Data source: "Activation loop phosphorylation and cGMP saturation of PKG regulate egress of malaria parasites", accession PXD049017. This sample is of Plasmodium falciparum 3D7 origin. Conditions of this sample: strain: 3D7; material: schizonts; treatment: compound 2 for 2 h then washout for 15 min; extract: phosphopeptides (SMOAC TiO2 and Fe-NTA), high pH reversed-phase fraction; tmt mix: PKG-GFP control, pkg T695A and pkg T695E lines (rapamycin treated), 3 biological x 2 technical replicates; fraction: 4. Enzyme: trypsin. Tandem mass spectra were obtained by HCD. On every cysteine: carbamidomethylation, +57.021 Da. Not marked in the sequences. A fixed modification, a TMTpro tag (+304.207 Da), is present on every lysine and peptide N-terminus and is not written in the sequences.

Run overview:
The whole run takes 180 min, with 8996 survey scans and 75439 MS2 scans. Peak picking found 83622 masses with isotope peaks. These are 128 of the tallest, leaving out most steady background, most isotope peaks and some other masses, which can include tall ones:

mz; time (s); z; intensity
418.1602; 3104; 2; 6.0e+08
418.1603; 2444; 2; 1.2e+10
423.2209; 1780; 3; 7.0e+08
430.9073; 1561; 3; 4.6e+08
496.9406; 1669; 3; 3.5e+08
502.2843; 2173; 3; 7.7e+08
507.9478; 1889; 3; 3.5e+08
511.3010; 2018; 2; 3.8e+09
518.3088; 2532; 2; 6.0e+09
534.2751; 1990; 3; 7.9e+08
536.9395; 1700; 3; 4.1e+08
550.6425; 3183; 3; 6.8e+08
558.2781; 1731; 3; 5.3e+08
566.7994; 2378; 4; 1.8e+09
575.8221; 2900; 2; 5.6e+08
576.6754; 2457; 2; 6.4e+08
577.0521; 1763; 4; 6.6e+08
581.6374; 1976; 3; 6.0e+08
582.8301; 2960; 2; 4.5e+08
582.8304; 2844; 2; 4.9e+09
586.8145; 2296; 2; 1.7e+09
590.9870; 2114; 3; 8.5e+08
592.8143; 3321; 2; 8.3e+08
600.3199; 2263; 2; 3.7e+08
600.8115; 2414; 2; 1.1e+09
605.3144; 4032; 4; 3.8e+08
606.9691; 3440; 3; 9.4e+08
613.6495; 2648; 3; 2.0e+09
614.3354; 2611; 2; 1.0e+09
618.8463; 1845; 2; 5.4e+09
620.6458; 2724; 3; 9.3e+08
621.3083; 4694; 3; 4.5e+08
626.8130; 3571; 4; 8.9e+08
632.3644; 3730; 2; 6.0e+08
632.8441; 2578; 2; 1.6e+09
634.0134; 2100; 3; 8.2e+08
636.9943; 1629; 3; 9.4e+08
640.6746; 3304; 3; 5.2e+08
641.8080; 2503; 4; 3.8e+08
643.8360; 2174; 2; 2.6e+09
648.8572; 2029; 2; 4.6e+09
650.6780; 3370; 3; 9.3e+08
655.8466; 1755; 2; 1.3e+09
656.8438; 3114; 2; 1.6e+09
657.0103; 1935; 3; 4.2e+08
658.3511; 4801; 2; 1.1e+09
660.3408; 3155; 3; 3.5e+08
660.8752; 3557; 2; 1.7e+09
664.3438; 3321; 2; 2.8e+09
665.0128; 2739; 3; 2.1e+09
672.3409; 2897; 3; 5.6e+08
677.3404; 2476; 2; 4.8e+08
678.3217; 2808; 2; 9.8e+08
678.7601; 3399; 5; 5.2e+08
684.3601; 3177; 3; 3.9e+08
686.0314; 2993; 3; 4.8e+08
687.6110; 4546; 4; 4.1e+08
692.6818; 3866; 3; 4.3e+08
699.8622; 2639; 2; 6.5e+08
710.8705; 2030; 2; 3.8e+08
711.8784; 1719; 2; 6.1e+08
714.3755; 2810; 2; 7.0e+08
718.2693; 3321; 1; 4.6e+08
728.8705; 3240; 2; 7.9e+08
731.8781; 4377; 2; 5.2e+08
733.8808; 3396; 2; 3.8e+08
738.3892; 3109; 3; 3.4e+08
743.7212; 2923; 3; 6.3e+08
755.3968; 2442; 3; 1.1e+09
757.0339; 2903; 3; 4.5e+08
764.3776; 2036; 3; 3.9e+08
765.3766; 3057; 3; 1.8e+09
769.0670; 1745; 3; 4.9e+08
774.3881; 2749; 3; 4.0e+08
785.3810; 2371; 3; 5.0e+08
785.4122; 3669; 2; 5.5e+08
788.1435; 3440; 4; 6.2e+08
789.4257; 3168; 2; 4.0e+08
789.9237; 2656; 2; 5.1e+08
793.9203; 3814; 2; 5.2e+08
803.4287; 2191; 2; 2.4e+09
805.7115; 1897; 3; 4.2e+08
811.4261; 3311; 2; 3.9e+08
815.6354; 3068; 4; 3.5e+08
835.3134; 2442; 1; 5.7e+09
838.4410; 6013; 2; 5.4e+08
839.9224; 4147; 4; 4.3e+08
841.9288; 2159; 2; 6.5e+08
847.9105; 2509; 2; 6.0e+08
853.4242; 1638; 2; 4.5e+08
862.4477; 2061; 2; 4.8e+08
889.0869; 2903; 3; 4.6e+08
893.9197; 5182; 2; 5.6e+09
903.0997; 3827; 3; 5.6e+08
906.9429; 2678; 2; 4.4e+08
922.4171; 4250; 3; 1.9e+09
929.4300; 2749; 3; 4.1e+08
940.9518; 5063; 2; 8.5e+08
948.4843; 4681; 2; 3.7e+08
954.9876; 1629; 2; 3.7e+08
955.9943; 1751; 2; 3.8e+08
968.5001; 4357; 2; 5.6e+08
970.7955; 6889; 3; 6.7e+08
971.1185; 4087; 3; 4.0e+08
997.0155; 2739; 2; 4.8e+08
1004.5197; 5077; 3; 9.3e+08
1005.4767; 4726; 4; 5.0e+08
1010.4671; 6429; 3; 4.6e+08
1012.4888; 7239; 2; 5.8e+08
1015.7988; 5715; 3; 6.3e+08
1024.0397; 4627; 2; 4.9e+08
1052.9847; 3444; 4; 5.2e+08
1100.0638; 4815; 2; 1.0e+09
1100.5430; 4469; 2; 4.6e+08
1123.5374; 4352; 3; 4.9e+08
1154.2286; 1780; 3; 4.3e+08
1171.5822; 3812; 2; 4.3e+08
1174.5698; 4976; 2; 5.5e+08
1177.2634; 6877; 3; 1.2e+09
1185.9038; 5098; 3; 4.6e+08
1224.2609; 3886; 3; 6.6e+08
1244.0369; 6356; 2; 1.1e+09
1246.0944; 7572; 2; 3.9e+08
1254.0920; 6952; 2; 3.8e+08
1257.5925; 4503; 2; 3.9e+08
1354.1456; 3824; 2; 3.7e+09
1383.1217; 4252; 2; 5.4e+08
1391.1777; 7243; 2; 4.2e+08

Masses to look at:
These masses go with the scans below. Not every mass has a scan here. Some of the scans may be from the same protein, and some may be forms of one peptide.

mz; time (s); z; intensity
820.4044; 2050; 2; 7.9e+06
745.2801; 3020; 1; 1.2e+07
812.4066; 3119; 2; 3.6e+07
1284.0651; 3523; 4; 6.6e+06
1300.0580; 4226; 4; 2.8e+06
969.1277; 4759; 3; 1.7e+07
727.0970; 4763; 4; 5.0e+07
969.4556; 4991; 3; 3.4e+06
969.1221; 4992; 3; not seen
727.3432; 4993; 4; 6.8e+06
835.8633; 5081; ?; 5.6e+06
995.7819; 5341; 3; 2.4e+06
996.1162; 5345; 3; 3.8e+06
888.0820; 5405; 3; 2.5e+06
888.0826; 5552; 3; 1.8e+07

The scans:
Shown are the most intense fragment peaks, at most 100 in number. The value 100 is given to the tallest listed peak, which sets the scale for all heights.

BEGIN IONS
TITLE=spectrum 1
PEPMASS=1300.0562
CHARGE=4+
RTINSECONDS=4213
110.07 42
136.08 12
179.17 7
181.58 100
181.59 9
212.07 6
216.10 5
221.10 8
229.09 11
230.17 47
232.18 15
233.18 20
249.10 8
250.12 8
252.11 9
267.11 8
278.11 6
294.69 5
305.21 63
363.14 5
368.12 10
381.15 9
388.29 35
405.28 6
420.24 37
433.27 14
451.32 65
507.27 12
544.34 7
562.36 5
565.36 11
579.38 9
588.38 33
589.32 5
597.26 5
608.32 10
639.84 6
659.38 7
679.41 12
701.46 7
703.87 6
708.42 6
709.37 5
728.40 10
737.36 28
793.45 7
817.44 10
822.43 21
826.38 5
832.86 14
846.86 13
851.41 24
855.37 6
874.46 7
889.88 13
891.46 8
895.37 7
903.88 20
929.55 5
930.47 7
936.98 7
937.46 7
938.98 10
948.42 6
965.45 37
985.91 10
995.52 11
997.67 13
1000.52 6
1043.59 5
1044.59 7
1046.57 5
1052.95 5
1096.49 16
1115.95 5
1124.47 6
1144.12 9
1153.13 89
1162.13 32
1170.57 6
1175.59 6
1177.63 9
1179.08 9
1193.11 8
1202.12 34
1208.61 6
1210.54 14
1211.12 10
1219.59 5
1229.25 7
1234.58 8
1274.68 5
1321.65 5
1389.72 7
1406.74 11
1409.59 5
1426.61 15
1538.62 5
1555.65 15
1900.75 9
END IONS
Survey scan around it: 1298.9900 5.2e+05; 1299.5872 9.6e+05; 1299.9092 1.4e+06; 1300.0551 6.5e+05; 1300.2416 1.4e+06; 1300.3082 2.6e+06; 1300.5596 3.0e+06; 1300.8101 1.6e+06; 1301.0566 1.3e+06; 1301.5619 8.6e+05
Fragment matches:
451.32: y1
565.36: y2
679.41: y3
793.45: y4
1177.63: y7
589.32: y7++
639.84: y8++
1406.74: y9
703.87: y9++
817.44: y11++
874.46: y12++
938.98: y13++
995.52: y14++
420.24: b1
507.27: b2
608.32: b3
737.36: b4
851.41: b5
965.45: b6
1096.49: b7
1210.54: b8
1426.61: b10
1555.65: b11
846.86: b12++
903.88: b13++
1046.57: y6-NH3
1389.72: y9-NH3
930.47: y13-NH3++
948.42: b6-NH3
1409.59: b10-NH3
1538.62: b11-NH3
895.37: b13-NH3++
709.37: a4
937.46: a6
363.14: EHN-H2O internal
381.15: EHN internal
110.07: Imm-H
136.08: Imm-Y
305.21: tag ion
Putative IDs:
1. DSTENNMNTDEHNYYNNGNIS(ph)S(ph)NDLENNIQTNNRNNNK (0.45)
2. DSTENNMNTDEHNY(ph)YNNGNIS(ph)SNDLENNIQTNNRNNNK (0.15)
3. DSTENNMNTDEHNYY(ph)NNGNIS(ph)SNDLENNIQTNNRNNNK (0.10)
4. DSTENNMNTDEHNY(ph)YNNGNISS(ph)NDLENNIQTNNRNNNK (0.10)
5. other (0.20)
Protein: Novel putative transporter 1, putative (PF3D7_0104800, Q8I291)

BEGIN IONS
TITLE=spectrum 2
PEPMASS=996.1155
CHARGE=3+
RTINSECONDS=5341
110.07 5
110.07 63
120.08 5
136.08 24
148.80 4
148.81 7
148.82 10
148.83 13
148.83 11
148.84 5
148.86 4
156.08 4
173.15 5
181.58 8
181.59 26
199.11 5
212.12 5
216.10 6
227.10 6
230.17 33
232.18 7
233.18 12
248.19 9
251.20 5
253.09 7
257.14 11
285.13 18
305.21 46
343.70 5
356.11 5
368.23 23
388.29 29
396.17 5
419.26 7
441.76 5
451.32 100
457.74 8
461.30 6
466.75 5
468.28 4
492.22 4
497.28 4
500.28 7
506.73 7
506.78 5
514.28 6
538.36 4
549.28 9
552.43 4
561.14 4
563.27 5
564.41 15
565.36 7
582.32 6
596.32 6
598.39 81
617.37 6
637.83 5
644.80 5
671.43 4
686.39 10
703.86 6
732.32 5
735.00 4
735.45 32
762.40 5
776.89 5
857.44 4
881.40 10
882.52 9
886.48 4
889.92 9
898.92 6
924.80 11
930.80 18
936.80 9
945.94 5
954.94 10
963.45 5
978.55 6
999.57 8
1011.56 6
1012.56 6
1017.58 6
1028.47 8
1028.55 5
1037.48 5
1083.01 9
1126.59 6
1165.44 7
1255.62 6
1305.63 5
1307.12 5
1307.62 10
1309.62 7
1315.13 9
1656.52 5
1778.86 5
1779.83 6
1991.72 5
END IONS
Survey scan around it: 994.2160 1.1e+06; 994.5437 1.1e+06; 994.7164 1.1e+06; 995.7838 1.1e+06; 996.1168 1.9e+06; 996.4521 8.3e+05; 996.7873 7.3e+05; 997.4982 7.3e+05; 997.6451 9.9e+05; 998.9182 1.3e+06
Fragment matches:
451.32: y1
598.39: y2
735.45: y3
368.23: y3++
882.52: y4
441.76: y4++
1011.56: y5
1126.59: y6
1255.62: y7
497.28: y5-H2O++
617.37: b3-H3PO4
506.73: b6-H3PO4++
563.27: b7-H3PO4++
644.80: b8-H3PO4++
881.40: b12-H3PO4++
110.07: Imm-H
120.08: Imm-F
136.08: Imm-Y
305.21: tag ion
1012.56: y5 isotope
Putative IDs:
1. SRS(ph)S(ph)NNIYTNEEDEFHFK via the M+1 peak (0.55)
2. S(ph)RSS(ph)NNIYTNEEDEFHFK via the M+1 peak (0.30)
3. S(ph)RS(ph)SNNIYTNEEDEFHFK via the M+1 peak (0.05)
Protein: Novel putative transporter 1, putative (PF3D7_0104800, Q8I291)

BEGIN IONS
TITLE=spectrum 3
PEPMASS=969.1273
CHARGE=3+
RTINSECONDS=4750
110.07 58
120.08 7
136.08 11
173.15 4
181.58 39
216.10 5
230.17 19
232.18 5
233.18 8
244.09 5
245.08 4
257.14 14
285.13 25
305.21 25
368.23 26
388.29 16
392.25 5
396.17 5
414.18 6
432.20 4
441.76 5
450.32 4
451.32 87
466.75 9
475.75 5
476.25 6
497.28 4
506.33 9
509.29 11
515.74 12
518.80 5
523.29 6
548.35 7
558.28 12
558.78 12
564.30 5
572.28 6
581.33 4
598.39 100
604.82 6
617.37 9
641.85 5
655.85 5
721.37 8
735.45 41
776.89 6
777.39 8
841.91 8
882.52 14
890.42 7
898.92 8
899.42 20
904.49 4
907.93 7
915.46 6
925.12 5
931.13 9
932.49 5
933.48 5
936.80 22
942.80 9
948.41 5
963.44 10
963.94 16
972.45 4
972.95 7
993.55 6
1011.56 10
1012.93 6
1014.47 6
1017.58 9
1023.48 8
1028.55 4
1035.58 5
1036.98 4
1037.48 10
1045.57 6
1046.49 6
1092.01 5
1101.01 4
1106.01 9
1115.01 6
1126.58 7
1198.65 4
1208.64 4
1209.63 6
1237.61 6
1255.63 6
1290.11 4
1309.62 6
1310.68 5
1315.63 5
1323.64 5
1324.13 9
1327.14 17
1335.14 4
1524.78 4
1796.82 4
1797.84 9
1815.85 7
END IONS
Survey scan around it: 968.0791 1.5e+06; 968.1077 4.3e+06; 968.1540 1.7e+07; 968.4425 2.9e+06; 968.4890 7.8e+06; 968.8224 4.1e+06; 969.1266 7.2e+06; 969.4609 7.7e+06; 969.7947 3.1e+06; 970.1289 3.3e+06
Fragment matches:
451.32: y1
598.39: y2
735.45: y3
368.23: y3++
882.52: y4
441.76: y4++
1011.56: y5
1126.58: y6
1255.63: y7
392.25: b1
548.35: b2
515.74: b6++
572.28: b7++
993.55: y5-H2O
497.28: y5-H2O++
1237.61: y7-H2O
617.37: b3-H3PO4
932.49: b6-H3PO4
466.75: b6-H3PO4++
1045.57: b7-H3PO4
523.29: b7-H3PO4++
1208.64: b8-H3PO4
604.82: b8-H3PO4++
776.89: b11-H3PO4++
1796.82: b13-H3PO4
898.92: b13-H3PO4++
1036.98: b15-H3PO4++
963.44: precursor-NH3+++
216.10: TN internal
244.09: NE internal
245.08: ED internal
257.14: FH-CO internal
285.13: FH internal
396.17: EFH-H2O internal
414.18: EFH internal
432.20: FHF internal
110.07: Imm-H
120.08: Imm-F
136.08: Imm-Y
305.21: tag ion
777.39: b11-H3PO4++ isotope
1037.48: b15-H3PO4++ isotope
1209.63: b8-H3PO4 isotope
Putative IDs:
1. SRS(ph)SNNIYTNEEDEFHFK (0.70)
2. SRSS(ph)NNIYTNEEDEFHFK (0.25)
Protein: Novel putative transporter 1, putative (PF3D7_0104800, Q8I291)

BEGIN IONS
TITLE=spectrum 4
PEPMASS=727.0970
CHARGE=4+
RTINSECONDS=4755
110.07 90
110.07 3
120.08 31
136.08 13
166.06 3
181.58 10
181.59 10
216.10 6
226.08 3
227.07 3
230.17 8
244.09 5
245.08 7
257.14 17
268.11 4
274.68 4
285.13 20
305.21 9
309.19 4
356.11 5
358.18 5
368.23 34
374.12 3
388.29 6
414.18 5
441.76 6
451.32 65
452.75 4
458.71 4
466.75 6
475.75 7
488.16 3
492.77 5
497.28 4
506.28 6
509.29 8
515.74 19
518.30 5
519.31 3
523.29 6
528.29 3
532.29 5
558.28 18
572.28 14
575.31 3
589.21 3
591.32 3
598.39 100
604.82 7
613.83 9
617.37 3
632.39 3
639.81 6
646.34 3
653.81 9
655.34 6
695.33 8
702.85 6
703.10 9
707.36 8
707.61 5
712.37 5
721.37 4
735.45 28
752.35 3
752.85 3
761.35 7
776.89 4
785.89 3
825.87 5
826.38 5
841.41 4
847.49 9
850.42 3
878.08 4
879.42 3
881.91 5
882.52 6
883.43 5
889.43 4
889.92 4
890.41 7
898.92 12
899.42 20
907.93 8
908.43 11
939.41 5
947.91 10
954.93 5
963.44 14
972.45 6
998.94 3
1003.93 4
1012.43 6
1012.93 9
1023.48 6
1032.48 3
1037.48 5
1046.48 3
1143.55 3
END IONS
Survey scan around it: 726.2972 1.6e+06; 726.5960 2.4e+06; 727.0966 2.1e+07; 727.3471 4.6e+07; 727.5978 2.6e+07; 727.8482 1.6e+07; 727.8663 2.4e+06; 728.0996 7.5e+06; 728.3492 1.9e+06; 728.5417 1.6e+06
Fragment matches:
451.32: y1
598.39: y2
735.45: y3
368.23: y3++
882.52: y4
441.76: y4++
506.28: y5++
881.91: y11++
274.68: b2++
358.18: b3++
458.71: b5++
515.74: b6++
1143.55: b7
572.28: b7++
653.81: b8++
761.35: b10++
825.87: b11++
947.91: b13++
1012.43: b14++
497.28: y5-H2O++
617.37: b3-H3PO4
309.19: b3-H3PO4++
466.75: b6-H3PO4++
523.29: b7-H3PO4++
604.82: b8-H3PO4++
655.34: b9-H3PO4++
695.33: b9-H2O++
712.37: b10-H3PO4++
752.35: b10-H2O++
776.89: b11-H3PO4++
841.41: b12-H3PO4++
898.92: b13-H3PO4++
939.41: b13-NH3++
963.44: b14-H3PO4++
1003.93: b14-NH3++
216.10: TN internal
226.08: NE-H2O internal
227.07: ED-H2O internal
244.09: NE internal
245.08: ED internal
257.14: FH-CO internal
285.13: FH internal
356.11: EED-H2O internal
374.12: EED internal
414.18: EFH internal
488.16: NEED internal
110.07: Imm-H
120.08: Imm-F
136.08: Imm-Y
305.21: tag ion
752.85: b10-H2O++ isotope
826.38: b11++ isotope
899.42: b13-H3PO4++ isotope
1012.93: b14++ isotope
Putative IDs:
1. SRS(ph)SNNIYTNEEDEFHFK (0.65)
2. S(ph)RSSNNIYTNEEDEFHFK (0.30)
Protein: Novel putative transporter 1, putative (PF3D7_0104800, Q8I291)

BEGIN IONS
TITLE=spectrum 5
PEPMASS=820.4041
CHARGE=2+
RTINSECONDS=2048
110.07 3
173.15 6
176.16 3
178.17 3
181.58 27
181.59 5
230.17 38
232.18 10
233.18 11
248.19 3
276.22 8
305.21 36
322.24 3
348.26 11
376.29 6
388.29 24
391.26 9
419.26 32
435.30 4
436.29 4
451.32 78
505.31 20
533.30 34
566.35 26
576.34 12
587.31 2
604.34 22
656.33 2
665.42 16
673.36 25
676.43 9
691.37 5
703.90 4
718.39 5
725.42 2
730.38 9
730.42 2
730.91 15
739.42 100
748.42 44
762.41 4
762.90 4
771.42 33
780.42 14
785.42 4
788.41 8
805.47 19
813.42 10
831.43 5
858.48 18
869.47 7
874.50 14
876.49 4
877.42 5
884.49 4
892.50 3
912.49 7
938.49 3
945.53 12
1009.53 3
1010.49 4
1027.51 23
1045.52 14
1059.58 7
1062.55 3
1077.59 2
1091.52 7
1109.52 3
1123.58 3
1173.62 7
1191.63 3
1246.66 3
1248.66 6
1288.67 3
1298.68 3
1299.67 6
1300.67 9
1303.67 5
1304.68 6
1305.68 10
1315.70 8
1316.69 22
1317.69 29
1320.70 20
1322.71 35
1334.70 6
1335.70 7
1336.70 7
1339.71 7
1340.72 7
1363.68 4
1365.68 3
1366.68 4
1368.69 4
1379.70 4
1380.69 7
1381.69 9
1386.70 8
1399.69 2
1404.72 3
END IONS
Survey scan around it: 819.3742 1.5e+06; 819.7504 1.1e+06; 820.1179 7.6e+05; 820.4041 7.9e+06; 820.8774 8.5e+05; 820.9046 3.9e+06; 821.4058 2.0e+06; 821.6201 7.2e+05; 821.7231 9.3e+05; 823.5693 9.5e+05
Fragment matches:
451.32: y1
566.35: y2
665.42: y3
869.47: y5
419.26: b1
533.30: b2
604.34: b3
805.47: y5-CH4SO
938.49: y6-H3PO4
1009.53: y7-H3PO4
1123.58: y8-H3PO4
587.31: b3-NH3
673.36: b4-H3PO4
730.38: b5-H3PO4
877.42: b6-H3PO4
1091.52: b8-H3PO4
391.26: a1
505.31: a2
576.34: a3
771.42: precursor-H3PO4++
788.41: precursor-CH4SO++
305.21: tag ion
Putative IDs:
1. NNAS(ph)GM(ox)VDK (0.99)
Protein: Novel putative transporter 1, putative (PF3D7_0104800, Q8I291)

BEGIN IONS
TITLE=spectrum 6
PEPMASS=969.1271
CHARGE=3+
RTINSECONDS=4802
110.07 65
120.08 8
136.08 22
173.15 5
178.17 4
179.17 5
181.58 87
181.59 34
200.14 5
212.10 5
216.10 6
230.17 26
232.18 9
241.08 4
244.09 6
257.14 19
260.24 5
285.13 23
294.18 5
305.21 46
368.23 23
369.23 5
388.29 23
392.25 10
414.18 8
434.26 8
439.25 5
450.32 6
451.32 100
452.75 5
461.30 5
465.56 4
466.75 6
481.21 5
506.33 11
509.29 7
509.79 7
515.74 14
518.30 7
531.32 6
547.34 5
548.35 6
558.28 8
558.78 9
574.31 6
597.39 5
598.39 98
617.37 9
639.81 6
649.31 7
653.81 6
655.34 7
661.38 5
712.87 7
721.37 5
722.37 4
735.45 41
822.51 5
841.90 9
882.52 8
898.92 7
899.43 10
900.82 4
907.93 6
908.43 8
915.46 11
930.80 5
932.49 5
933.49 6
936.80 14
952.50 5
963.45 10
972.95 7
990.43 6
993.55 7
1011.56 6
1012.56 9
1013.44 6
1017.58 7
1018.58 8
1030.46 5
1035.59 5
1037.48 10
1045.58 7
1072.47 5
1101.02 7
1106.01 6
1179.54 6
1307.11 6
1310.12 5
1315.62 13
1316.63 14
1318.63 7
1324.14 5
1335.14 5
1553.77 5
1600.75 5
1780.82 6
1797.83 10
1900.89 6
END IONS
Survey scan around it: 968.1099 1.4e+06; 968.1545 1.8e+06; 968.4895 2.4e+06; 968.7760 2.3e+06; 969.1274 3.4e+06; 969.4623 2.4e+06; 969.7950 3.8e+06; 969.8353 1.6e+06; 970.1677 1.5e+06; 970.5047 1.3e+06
Fragment matches:
451.32: y1
598.39: y2
735.45: y3
368.23: y3++
882.52: y4
1011.56: y5
392.25: b1
548.35: b2
1030.46: b6
515.74: b6++
653.81: b8++
993.55: y5-H2O
531.32: b2-NH3
617.37: b3-H3PO4
932.49: b6-H3PO4
1013.44: b6-NH3
466.75: b6-H3PO4++
1045.58: b7-H3PO4
655.34: b9-H3PO4++
898.92: b13-H3PO4++
963.45: precursor-NH3+++
216.10: TN internal
244.09: NE internal
257.14: FH-CO internal
285.13: FH internal
414.18: EFH internal
110.07: Imm-H
120.08: Imm-F
136.08: Imm-Y
305.21: tag ion
899.43: b13-H3PO4++ isotope
Putative IDs:
1. SRS(ph)SNNIYTNEEDEFHFK (0.70)
2. SRSS(ph)NNIYTNEEDEFHFK (0.30)
Protein: Novel putative transporter 1, putative (PF3D7_0104800, Q8I291)

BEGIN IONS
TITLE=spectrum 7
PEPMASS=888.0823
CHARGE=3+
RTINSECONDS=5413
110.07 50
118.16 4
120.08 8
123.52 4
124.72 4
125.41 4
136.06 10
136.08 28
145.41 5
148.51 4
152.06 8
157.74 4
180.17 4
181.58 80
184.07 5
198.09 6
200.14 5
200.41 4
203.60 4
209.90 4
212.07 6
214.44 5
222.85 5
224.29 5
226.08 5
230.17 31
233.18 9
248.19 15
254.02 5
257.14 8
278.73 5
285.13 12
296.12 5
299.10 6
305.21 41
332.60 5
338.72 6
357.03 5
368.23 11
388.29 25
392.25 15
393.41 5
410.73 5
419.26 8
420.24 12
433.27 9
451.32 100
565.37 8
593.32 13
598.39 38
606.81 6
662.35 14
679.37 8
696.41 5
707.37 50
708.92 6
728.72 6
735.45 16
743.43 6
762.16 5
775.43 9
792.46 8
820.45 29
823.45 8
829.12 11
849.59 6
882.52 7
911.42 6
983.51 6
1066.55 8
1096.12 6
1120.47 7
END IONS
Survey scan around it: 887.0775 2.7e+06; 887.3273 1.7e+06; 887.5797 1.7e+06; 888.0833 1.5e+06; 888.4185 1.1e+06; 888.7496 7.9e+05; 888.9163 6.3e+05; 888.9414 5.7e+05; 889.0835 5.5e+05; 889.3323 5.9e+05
Fragment matches:
451.32: y1
598.39: y2
735.45: y3
368.23: y3++
882.52: y4
392.25: b1
593.32: b3
707.37: b4
820.45: b5
983.51: b6
1066.55: b7-H3PO4
679.37: a4
792.46: a5
257.14: FH-CO internal
285.13: FH internal
110.07: Imm-H
120.08: Imm-F
136.08: Imm-Y
305.21: tag ion
Putative IDs:
1. SSNNIYT(ph)NEEDEFHFK (0.98)
Protein: Novel putative transporter 1, putative (PF3D7_0104800, Q8I291)

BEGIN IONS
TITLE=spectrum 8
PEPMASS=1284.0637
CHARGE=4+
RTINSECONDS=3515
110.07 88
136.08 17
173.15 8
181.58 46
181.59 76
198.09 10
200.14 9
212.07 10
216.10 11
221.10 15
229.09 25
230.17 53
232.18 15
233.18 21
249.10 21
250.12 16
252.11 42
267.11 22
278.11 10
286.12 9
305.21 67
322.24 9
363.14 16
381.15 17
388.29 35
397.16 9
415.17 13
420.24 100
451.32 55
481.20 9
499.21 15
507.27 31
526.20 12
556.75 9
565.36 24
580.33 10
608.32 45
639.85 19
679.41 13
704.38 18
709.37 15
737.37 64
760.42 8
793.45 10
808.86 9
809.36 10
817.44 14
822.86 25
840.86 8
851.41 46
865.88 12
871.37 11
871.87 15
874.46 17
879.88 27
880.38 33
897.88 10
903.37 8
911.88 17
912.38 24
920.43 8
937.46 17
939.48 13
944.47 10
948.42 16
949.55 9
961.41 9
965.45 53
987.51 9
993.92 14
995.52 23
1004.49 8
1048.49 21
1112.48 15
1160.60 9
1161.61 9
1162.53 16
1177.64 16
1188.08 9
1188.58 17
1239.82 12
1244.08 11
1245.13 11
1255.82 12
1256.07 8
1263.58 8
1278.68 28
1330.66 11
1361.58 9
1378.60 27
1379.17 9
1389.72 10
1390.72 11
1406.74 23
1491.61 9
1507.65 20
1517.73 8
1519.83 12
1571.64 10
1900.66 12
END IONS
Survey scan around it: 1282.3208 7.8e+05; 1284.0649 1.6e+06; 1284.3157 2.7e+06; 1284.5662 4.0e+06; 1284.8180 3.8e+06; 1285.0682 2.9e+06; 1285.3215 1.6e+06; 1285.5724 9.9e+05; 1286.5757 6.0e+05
Fragment matches:
451.32: y1
565.36: y2
679.41: y3
793.45: y4
949.55: y5
1177.64: y7
1278.68: y8
639.85: y8++
1406.74: y9
1519.83: y10
760.42: y10++
817.44: y11++
874.46: y12++
995.52: y14++
420.24: b1
507.27: b2
608.32: b3
737.37: b4
851.41: b5
965.45: b6
1112.48: b7
1571.64: b11
911.88: b13++
1160.60: y7-NH3
1389.72: y9-NH3
1188.08: y18-H3PO4++
948.42: b6-NH3
1048.49: b7-CH4SO
1162.53: b8-CH4SO
1263.58: b9-CH4SO
1378.60: b10-CH4SO
1507.65: b11-CH4SO
903.37: b13-NH3++
580.33: a3
709.37: a4
937.46: a6
198.09: NT-H2O internal
216.10: NT internal
229.09: NN internal
249.10: EH-H2O internal
250.12: NY-CO internal
252.11: HN internal
267.11: EH internal
278.11: NY internal
286.12: NNG internal
363.14: EHN-H2O internal
381.15: EHN internal
415.17: HNY internal
110.07: Imm-H
136.08: Imm-Y
305.21: tag ion
912.38: b13++ isotope
1161.61: y7-NH3 isotope
1188.58: y18-H3PO4++ isotope
1390.72: y9-NH3 isotope
Putative IDs:
1. DSTENNM(ox)NTDEHNYYNNGNIS(ph)SNDLENNIQTNNRNNNK (0.50)
2. DSTENNM(ox)NTDEHNYYNNGNISS(ph)NDLENNIQTNNRNNNK (0.50)
Protein: Novel putative transporter 1, putative (PF3D7_0104800, Q8I291)

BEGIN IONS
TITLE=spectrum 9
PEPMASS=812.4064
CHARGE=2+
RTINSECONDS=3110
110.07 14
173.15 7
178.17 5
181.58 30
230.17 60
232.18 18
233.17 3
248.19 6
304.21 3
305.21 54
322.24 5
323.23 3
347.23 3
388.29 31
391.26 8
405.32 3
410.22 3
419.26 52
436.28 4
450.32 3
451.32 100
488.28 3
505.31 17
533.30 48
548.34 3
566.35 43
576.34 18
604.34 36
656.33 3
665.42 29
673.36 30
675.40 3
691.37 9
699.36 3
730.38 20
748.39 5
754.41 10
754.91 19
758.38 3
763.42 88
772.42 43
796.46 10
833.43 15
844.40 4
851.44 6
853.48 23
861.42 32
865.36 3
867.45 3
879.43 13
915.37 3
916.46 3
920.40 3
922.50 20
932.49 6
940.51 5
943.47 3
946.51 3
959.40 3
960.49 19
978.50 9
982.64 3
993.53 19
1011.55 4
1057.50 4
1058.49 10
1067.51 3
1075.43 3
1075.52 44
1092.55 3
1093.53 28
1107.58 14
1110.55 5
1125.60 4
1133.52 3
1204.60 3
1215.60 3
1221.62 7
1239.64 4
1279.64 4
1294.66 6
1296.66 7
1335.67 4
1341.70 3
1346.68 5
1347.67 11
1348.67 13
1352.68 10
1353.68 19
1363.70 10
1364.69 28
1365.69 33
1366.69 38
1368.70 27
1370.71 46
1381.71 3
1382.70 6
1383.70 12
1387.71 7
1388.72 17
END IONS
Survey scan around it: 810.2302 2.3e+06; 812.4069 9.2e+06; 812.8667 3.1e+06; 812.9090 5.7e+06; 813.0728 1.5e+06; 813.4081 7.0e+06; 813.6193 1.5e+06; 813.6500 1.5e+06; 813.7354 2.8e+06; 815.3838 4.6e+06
Relative to scan 5, this peptide measures about 16.00 Da lighter. Recurring here: scan 5's b1, b2, b3, y1, y2 and y3. Moved by the same mass: that scan's y5 to 853.48.
Fragment matches:
451.32: y1
566.35: y2
665.42: y3
796.46: y4
853.48: y5
419.26: b1
533.30: b2
604.34: b3
959.40: b6
548.34: y2-H2O
922.50: y6-H3PO4
993.53: y7-H3PO4
1107.58: y8-H3PO4
673.36: b4-H3PO4
730.38: b5-H3PO4
861.42: b6-H3PO4
960.49: b7-H3PO4
1075.52: b8-H3PO4
391.26: a1
505.31: a2
576.34: a3
763.42: precursor-H3PO4++
305.21: tag ion
Putative IDs:
1. NNAS(ph)GMVDK (0.99)
Protein: Novel putative transporter 1, putative (PF3D7_0104800, Q8I291)

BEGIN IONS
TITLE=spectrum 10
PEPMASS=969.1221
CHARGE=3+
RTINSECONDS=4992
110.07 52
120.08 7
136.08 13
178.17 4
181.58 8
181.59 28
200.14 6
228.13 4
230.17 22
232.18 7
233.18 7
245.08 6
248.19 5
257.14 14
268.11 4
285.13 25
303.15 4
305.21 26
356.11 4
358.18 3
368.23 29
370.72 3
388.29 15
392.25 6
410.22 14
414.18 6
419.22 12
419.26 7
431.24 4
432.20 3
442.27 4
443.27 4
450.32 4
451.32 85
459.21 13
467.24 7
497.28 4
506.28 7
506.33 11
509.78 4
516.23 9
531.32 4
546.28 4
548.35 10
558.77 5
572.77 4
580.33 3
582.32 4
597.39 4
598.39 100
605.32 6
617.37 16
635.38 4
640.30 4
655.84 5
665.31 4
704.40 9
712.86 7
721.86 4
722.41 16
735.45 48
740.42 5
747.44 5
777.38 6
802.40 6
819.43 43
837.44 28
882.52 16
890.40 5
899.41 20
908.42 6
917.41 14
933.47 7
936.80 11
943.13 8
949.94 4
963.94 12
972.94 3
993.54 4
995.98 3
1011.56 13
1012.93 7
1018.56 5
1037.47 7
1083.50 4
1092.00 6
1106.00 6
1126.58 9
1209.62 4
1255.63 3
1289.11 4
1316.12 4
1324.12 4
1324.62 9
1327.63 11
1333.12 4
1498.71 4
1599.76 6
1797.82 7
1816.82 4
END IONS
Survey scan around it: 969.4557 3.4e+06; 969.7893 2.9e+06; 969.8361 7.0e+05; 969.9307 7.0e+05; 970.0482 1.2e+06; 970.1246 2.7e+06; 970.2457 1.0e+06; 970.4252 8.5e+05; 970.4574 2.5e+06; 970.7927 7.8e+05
Against scan 7, this peptide measures about 243.12 Da heavier. The peaks in common include that scan's b1, y1, y2, y3, y3++ and y4.
Fragment matches:
451.32: y1
598.39: y2
735.45: y3
368.23: y3++
882.52: y4
1011.56: y5
506.28: y5++
1126.58: y6
1255.63: y7
1498.71: y9
1599.76: y10
392.25: b1
548.35: b2
635.38: b3
722.41: b4
890.40: b12++
993.54: y5-H2O
497.28: y5-H2O++
531.32: b2-NH3
617.37: b3-H2O
704.40: b4-H2O
819.43: b5-NH3
410.22: b5-NH3++
933.47: b6-NH3
467.24: b6-NH3++
200.14: NI-CO internal
228.13: NI internal
245.08: ED internal
257.14: FH-CO internal
285.13: FH internal
414.18: EFH internal
432.20: FHF internal
110.07: Imm-H
120.08: Imm-F
136.08: Imm-Y
305.21: tag ion
Putative IDs:
1. SRSSNNIY(ph)TNEEDEFHFK (0.90)
2. SRSSNNIYT(ph)NEEDEFHFK (0.10)
Protein: Novel putative transporter 1, putative (PF3D7_0104800, Q8I291)

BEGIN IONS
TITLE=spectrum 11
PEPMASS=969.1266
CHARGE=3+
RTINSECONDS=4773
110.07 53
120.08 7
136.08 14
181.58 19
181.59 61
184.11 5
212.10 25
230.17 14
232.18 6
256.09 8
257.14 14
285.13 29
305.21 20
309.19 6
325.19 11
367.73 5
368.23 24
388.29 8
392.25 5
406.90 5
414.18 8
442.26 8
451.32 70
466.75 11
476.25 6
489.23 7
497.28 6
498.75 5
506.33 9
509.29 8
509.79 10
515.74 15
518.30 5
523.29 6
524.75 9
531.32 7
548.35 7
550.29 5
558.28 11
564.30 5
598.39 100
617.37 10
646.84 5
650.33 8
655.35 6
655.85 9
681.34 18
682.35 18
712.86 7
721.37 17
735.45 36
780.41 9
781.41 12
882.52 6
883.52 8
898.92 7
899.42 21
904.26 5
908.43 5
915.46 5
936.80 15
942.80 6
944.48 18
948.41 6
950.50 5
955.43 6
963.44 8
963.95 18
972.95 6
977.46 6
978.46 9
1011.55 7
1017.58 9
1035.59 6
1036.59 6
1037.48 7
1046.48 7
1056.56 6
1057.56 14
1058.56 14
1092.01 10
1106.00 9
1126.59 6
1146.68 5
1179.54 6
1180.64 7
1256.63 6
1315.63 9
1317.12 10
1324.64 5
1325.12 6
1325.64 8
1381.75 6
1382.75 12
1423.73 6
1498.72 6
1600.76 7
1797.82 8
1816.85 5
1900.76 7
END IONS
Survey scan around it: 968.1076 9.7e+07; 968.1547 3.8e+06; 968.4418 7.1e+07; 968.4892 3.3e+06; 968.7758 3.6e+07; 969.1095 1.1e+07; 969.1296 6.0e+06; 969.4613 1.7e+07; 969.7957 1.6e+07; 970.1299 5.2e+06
Same precursor as scan 10, but 4 min earlier. A modification may sit on another residue here, which would move the fragments between the two sites. Shared peaks include that scan's y1, y2, y3, y3++, y4, y5, y6 and y9.
Fragment matches:
451.32: y1
598.39: y2
735.45: y3
368.23: y3++
882.52: y4
1011.55: y5
1126.59: y6
1498.72: y9
392.25: b1
548.35: b2
515.74: b6++
497.28: y5-H2O++
531.32: b2-NH3
617.37: b3-H3PO4
309.19: b3-H3PO4++
466.75: b6-H3PO4++
523.29: b7-H3PO4++
655.35: b9-H3PO4++
1423.73: b10-H3PO4
898.92: b13-H3PO4++
414.18: EFH internal
110.07: Imm-H
120.08: Imm-F
136.08: Imm-Y
305.21: tag ion
655.85: b9-H3PO4++ isotope
Putative IDs:
1. SRS(ph)SNNIYTNEEDEFHFK (0.90)
2. SRSS(ph)NNIYTNEEDEFHFK (0.10)
Protein: Novel putative transporter 1, putative (PF3D7_0104800, Q8I291)

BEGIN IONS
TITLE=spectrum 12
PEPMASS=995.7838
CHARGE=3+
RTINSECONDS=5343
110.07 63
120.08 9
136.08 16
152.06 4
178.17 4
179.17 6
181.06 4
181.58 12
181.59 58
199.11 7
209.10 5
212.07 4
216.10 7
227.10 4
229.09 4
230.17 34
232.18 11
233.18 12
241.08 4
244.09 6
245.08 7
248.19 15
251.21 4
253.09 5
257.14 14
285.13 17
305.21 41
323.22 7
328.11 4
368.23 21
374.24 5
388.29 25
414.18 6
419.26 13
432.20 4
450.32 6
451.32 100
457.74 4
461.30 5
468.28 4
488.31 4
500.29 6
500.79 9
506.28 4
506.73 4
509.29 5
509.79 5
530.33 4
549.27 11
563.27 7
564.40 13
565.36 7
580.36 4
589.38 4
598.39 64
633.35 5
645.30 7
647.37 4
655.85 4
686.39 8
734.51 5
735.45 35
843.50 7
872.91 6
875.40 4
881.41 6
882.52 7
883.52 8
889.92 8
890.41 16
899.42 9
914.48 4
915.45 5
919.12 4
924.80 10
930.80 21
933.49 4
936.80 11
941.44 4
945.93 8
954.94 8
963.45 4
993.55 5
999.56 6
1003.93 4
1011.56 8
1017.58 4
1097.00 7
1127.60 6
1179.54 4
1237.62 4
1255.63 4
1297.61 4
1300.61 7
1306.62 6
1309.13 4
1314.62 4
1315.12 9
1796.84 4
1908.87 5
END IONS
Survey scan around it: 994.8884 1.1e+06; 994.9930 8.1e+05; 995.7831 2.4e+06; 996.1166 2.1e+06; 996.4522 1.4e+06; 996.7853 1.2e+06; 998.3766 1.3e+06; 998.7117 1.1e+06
Fragment matches:
451.32: y1
598.39: y2
735.45: y3
368.23: y3++
882.52: y4
1011.56: y5
506.28: y5++
1255.63: y7
993.55: y5-H2O
1237.62: y7-H2O
872.91: y11-H2O++
530.33: b2-H3PO4
506.73: b6-H3PO4++
563.27: b7-H3PO4++
414.18: EFH internal
432.20: FHF internal
110.07: Imm-H
120.08: Imm-F
136.08: Imm-Y
305.21: tag ion
883.52: y4 isotope
Putative IDs:
1. S(ph)RS(ph)SNNIYTNEEDEFHFK (0.45)
2. S(ph)RSS(ph)NNIYTNEEDEFHFK (0.35)
3. SRS(ph)S(ph)NNIYTNEEDEFHFK (0.20)
Protein: Novel putative transporter 1, putative (PF3D7_0104800, Q8I291)

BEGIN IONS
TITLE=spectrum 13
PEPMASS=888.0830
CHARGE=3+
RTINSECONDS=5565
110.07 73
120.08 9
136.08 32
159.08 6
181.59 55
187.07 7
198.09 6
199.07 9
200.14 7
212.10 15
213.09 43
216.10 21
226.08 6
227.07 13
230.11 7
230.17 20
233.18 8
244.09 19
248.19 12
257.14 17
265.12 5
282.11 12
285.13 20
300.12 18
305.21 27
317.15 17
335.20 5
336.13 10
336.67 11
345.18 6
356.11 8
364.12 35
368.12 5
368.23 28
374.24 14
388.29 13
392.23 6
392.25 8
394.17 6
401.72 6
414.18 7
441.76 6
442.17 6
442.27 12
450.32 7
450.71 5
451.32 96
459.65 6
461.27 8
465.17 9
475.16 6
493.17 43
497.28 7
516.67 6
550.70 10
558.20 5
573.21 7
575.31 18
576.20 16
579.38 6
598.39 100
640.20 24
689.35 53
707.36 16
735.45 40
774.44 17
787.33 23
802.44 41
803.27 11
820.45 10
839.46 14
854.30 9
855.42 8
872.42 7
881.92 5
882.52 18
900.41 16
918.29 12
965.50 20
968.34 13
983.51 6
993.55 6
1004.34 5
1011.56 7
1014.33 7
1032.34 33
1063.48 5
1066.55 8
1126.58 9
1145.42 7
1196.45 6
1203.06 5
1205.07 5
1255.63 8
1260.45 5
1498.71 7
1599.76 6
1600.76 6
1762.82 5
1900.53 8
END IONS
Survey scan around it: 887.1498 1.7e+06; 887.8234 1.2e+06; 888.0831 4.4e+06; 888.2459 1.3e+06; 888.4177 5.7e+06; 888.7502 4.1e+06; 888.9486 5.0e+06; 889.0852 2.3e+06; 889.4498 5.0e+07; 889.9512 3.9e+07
Same precursor as scan 7, but 3 min later. A modification may sit on another residue here, which would move the fragments between the two sites. The peaks in common include scan 7's b1, y1, y2, y3, y3++ and y4.
Fragment matches:
451.32: y1
598.39: y2
735.45: y3
368.23: y3++
882.52: y4
441.76: y4++
1011.56: y5
1126.58: y6
1255.63: y7
1498.71: y9
1599.76: y10
1762.82: y11
881.92: y11++
392.25: b1
787.33: b4
900.41: b5
1063.48: b6
993.55: y5-H2O
497.28: y5-H2O++
461.27: b2-H3PO4
575.31: b3-H3PO4
689.35: b4-H3PO4
802.44: b5-H3PO4
965.50: b6-H3PO4
1066.55: b7-H3PO4
872.42: a5
855.42: precursor-H3PO4+++
198.09: TN-H2O internal
216.10: TN internal
226.08: NE-H2O internal
244.09: NE internal
257.14: FH-CO internal
265.12: YT internal
285.13: FH internal
414.18: EFH internal
110.07: Imm-H
120.08: Imm-F
136.08: Imm-Y
305.21: tag ion
1600.76: y10 isotope
Putative IDs:
1. SS(ph)NNIYTNEEDEFHFK (0.70)
2. S(ph)SNNIYTNEEDEFHFK (0.25)
Protein: Novel putative transporter 1, putative (PF3D7_0104800, Q8I291)

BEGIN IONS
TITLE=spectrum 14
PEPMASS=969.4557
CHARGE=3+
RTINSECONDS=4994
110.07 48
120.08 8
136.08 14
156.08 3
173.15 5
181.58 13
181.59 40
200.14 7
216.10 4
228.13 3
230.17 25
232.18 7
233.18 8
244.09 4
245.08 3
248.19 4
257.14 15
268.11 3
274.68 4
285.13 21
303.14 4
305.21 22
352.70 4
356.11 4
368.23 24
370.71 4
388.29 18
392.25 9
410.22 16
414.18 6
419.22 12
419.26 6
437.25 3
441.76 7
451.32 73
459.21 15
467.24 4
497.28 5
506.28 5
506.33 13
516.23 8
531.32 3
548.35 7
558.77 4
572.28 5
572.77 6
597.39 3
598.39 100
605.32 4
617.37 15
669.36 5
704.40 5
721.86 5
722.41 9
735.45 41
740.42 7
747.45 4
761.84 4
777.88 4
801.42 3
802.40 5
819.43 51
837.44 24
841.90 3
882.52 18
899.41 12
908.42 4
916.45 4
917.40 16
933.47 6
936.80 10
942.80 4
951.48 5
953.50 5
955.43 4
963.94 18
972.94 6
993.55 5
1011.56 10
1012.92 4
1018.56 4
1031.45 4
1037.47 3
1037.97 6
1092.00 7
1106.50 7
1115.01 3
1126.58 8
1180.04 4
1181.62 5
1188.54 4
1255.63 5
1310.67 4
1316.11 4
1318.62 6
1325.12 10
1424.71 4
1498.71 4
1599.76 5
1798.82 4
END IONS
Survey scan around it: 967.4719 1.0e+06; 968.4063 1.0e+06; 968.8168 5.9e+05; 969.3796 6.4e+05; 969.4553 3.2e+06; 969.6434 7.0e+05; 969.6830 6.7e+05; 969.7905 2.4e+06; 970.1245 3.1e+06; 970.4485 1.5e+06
Relative to scan 11, this peptide measures about 0.99 Da heavier. Recurring here: that scan's y1, y2, y3, y3++, y4, y5, y6 and y9.
Fragment matches:
451.32: y1
598.39: y2
735.45: y3
368.23: y3++
882.52: y4
441.76: y4++
1011.56: y5
506.28: y5++
1126.58: y6
1255.63: y7
1498.71: y9
1599.76: y10
392.25: b1
548.35: b2
274.68: b2++
722.41: b4
837.44: b5
419.22: b5++
951.48: b6
761.84: b10++
1012.92: b14++
993.55: y5-H2O
497.28: y5-H2O++
531.32: b2-NH3
617.37: b3-H2O
704.40: b4-H2O
352.70: b4-H2O++
819.43: b5-H2O
410.22: b5-H2O++
933.47: b6-H2O
467.24: b6-H2O++
936.80: precursor-H3PO4+++
200.14: NI-CO internal
216.10: TN internal
228.13: NI internal
244.09: NE internal
245.08: ED internal
257.14: FH-CO internal
285.13: FH internal
414.18: EFH internal
110.07: Imm-H
120.08: Imm-F
136.08: Imm-Y
305.21: tag ion
Putative IDs:
1. SRSSN(deam)NIY(ph)TNEEDEFHFK (0.90)
Protein: Novel putative transporter 1, putative (PF3D7_0104800, Q8I291)

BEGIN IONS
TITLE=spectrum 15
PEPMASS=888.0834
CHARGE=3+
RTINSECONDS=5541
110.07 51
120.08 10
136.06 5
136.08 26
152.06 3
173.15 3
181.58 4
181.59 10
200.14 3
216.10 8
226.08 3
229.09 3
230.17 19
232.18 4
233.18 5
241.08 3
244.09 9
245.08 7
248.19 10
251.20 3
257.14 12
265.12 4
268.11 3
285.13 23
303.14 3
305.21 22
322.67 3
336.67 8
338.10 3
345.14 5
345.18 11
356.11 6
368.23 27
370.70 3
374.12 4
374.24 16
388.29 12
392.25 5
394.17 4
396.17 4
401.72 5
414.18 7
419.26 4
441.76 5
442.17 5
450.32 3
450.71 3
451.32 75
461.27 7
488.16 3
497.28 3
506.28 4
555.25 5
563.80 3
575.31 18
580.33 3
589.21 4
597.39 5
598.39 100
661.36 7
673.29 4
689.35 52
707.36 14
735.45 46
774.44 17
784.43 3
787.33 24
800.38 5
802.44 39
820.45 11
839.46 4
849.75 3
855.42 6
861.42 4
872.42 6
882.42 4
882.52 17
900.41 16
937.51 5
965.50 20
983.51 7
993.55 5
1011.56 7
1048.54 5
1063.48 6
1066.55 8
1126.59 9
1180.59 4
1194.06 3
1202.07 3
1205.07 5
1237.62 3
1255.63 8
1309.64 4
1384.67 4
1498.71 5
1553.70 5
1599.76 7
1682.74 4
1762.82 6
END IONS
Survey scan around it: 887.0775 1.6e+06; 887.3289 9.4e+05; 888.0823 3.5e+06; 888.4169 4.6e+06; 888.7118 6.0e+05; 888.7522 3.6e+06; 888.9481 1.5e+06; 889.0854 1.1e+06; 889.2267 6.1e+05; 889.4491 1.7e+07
Same precursor as scan 7, but 2 min later. A modification may sit on another residue here, which would move the fragments between the two sites. Recurring here: scan 7's b1, y1, y2, y3, y3++ and y4.
Fragment matches:
451.32: y1
598.39: y2
735.45: y3
368.23: y3++
882.52: y4
441.76: y4++
1011.56: y5
506.28: y5++
1126.59: y6
563.80: y6++
1255.63: y7
1384.67: y8
1498.71: y9
1599.76: y10
800.38: y10++
1762.82: y11
392.25: b1
673.29: b3
787.33: b4
900.41: b5
1063.48: b6
993.55: y5-H2O
497.28: y5-H2O++
1237.62: y7-H2O
461.27: b2-H3PO4
575.31: b3-H3PO4
689.35: b4-H3PO4
802.44: b5-H3PO4
965.50: b6-H3PO4
1066.55: b7-H3PO4
1180.59: b8-H3PO4
1309.64: b9-H3PO4
1553.70: b11-H3PO4
1682.74: b12-H3PO4
872.42: a5
855.42: precursor-H3PO4+++
216.10: TN internal
226.08: NE-H2O internal
229.09: NN internal
244.09: NE internal
245.08: ED internal
257.14: FH-CO internal
265.12: YT internal
285.13: FH internal
345.14: TNE internal
356.11: EED-H2O internal
374.12: EED internal
396.17: EFH-H2O internal
414.18: EFH internal
488.16: NEED internal
110.07: Imm-H
120.08: Imm-F
136.08: Imm-Y
305.21: tag ion
Putative IDs:
1. SS(ph)NNIYTNEEDEFHFK (0.70)
2. S(ph)SNNIYTNEEDEFHFK (0.25)
Protein: Novel putative transporter 1, putative (PF3D7_0104800, Q8I291)

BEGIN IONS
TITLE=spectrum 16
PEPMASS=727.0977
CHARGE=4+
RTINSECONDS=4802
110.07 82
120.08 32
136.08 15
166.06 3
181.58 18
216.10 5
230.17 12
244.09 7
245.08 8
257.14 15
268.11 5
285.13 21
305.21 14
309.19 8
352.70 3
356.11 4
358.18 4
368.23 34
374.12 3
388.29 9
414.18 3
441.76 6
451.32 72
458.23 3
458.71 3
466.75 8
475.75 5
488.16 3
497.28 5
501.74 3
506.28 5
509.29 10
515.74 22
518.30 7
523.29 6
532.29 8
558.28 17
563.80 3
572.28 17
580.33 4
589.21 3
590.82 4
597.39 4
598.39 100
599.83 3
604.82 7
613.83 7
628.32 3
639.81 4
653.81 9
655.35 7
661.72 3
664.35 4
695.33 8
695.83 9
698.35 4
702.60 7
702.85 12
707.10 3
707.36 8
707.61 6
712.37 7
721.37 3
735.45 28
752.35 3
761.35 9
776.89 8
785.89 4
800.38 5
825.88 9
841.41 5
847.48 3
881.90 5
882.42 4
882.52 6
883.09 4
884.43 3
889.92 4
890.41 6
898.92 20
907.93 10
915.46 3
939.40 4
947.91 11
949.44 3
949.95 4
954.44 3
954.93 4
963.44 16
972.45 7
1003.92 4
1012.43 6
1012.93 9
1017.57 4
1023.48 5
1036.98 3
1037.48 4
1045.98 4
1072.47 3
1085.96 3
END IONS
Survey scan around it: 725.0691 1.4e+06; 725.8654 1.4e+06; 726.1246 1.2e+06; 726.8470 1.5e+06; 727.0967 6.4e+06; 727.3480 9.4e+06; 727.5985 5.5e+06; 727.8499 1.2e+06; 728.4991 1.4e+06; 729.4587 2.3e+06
Same neutral mass as scan 11, in a different charge state and at about the same time. The peaks in common include that scan's b6++, y1, y2, y3, y3++ and y4.
Fragment matches:
451.32: y1
598.39: y2
735.45: y3
368.23: y3++
882.52: y4
441.76: y4++
506.28: y5++
563.80: y6++
628.32: y7++
800.38: y10++
358.18: b3++
458.71: b5++
515.74: b6++
572.28: b7++
653.81: b8++
761.35: b10++
825.88: b11++
947.91: b13++
1012.43: b14++
1085.96: b15++
497.28: y5-H2O++
309.19: b3-H3PO4++
352.70: b4-H3PO4++
466.75: b6-H3PO4++
523.29: b7-H3PO4++
604.82: b8-H3PO4++
655.35: b9-H3PO4++
695.33: b9-H2O++
712.37: b10-H3PO4++
752.35: b10-H2O++
776.89: b11-H3PO4++
841.41: b12-H3PO4++
898.92: b13-H3PO4++
939.40: b13-NH3++
963.44: b14-H3PO4++
1003.92: b14-NH3++
1036.98: b15-H3PO4++
702.60: precursor-H3PO4++++
216.10: TN internal
244.09: NE internal
245.08: ED internal
257.14: FH-CO internal
285.13: FH internal
356.11: EED-H2O internal
374.12: EED internal
414.18: EFH internal
488.16: NEED internal
110.07: Imm-H
120.08: Imm-F
136.08: Imm-Y
305.21: tag ion
695.83: b9-H2O++ isotope
702.85: precursor-H3PO4++++ isotope
1012.93: b14++ isotope
1037.48: b15-H3PO4++ isotope
Putative IDs:
1. SRS(ph)SNNIYTNEEDEFHFK (0.50)
2. S(ph)RSSNNIYTNEEDEFHFK (0.45)
Protein: Novel putative transporter 1, putative (PF3D7_0104800, Q8I291)

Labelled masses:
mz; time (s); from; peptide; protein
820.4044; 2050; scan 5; NNAS(ph)GM(ox)VDK; Novel putative transporter 1, putative (Q8I291)
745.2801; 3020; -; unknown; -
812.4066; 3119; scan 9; NNAS(ph)GMVDK; Novel putative transporter 1, putative (Q8I291)
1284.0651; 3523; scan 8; DSTENNM(ox)NTDEHNYYNNGNIS(ph)SNDLENNIQTNNRNNNK (site uncertain); Novel putative transporter 1, putative (Q8I291)
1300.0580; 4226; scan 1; DSTENNMNTDEHNYYNNGNIS(ph)S(ph)NDLENNIQTNNRNNNK (site uncertain); Novel putative transporter 1, putative (Q8I291)
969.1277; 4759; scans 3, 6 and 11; SRS(ph)SNNIYTNEEDEFHFK (site uncertain); Novel putative transporter 1, putative (Q8I291)
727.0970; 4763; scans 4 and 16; SRS(ph)SNNIYTNEEDEFHFK (site uncertain); Novel putative transporter 1, putative (Q8I291)
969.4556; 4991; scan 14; SRSSN(deam)NIY(ph)TNEEDEFHFK; Novel putative transporter 1, putative (Q8I291)
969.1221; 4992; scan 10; SRSSNNIY(ph)TNEEDEFHFK (site uncertain); Novel putative transporter 1, putative (Q8I291)
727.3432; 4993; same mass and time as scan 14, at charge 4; SRSSN(deam)NIY(ph)TNEEDEFHFK; Novel putative transporter 1, putative (Q8I291)
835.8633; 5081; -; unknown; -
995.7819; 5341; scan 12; S(ph)RS(ph)SNNIYTNEEDEFHFK (site uncertain); Novel putative transporter 1, putative (Q8I291)
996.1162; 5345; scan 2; SRS(ph)S(ph)NNIYTNEEDEFHFK via the M+1 peak (site uncertain); Novel putative transporter 1, putative (Q8I291)
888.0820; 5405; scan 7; SSNNIYT(ph)NEEDEFHFK; Novel putative transporter 1, putative (Q8I291)
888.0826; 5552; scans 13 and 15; SS(ph)NNIYTNEEDEFHFK (site uncertain); Novel putative transporter 1, putative (Q8I291)

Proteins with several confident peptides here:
- Scans 1, 2, 3, 4, 5, 6, 7, 8, 9, 10, 11, 12, 13, 14, 15 and 16: 4 peptides of Novel putative transporter 1, putative (PF3D7_0104800, Q8I291). These scans cover residues 259-323 of its 577 residues.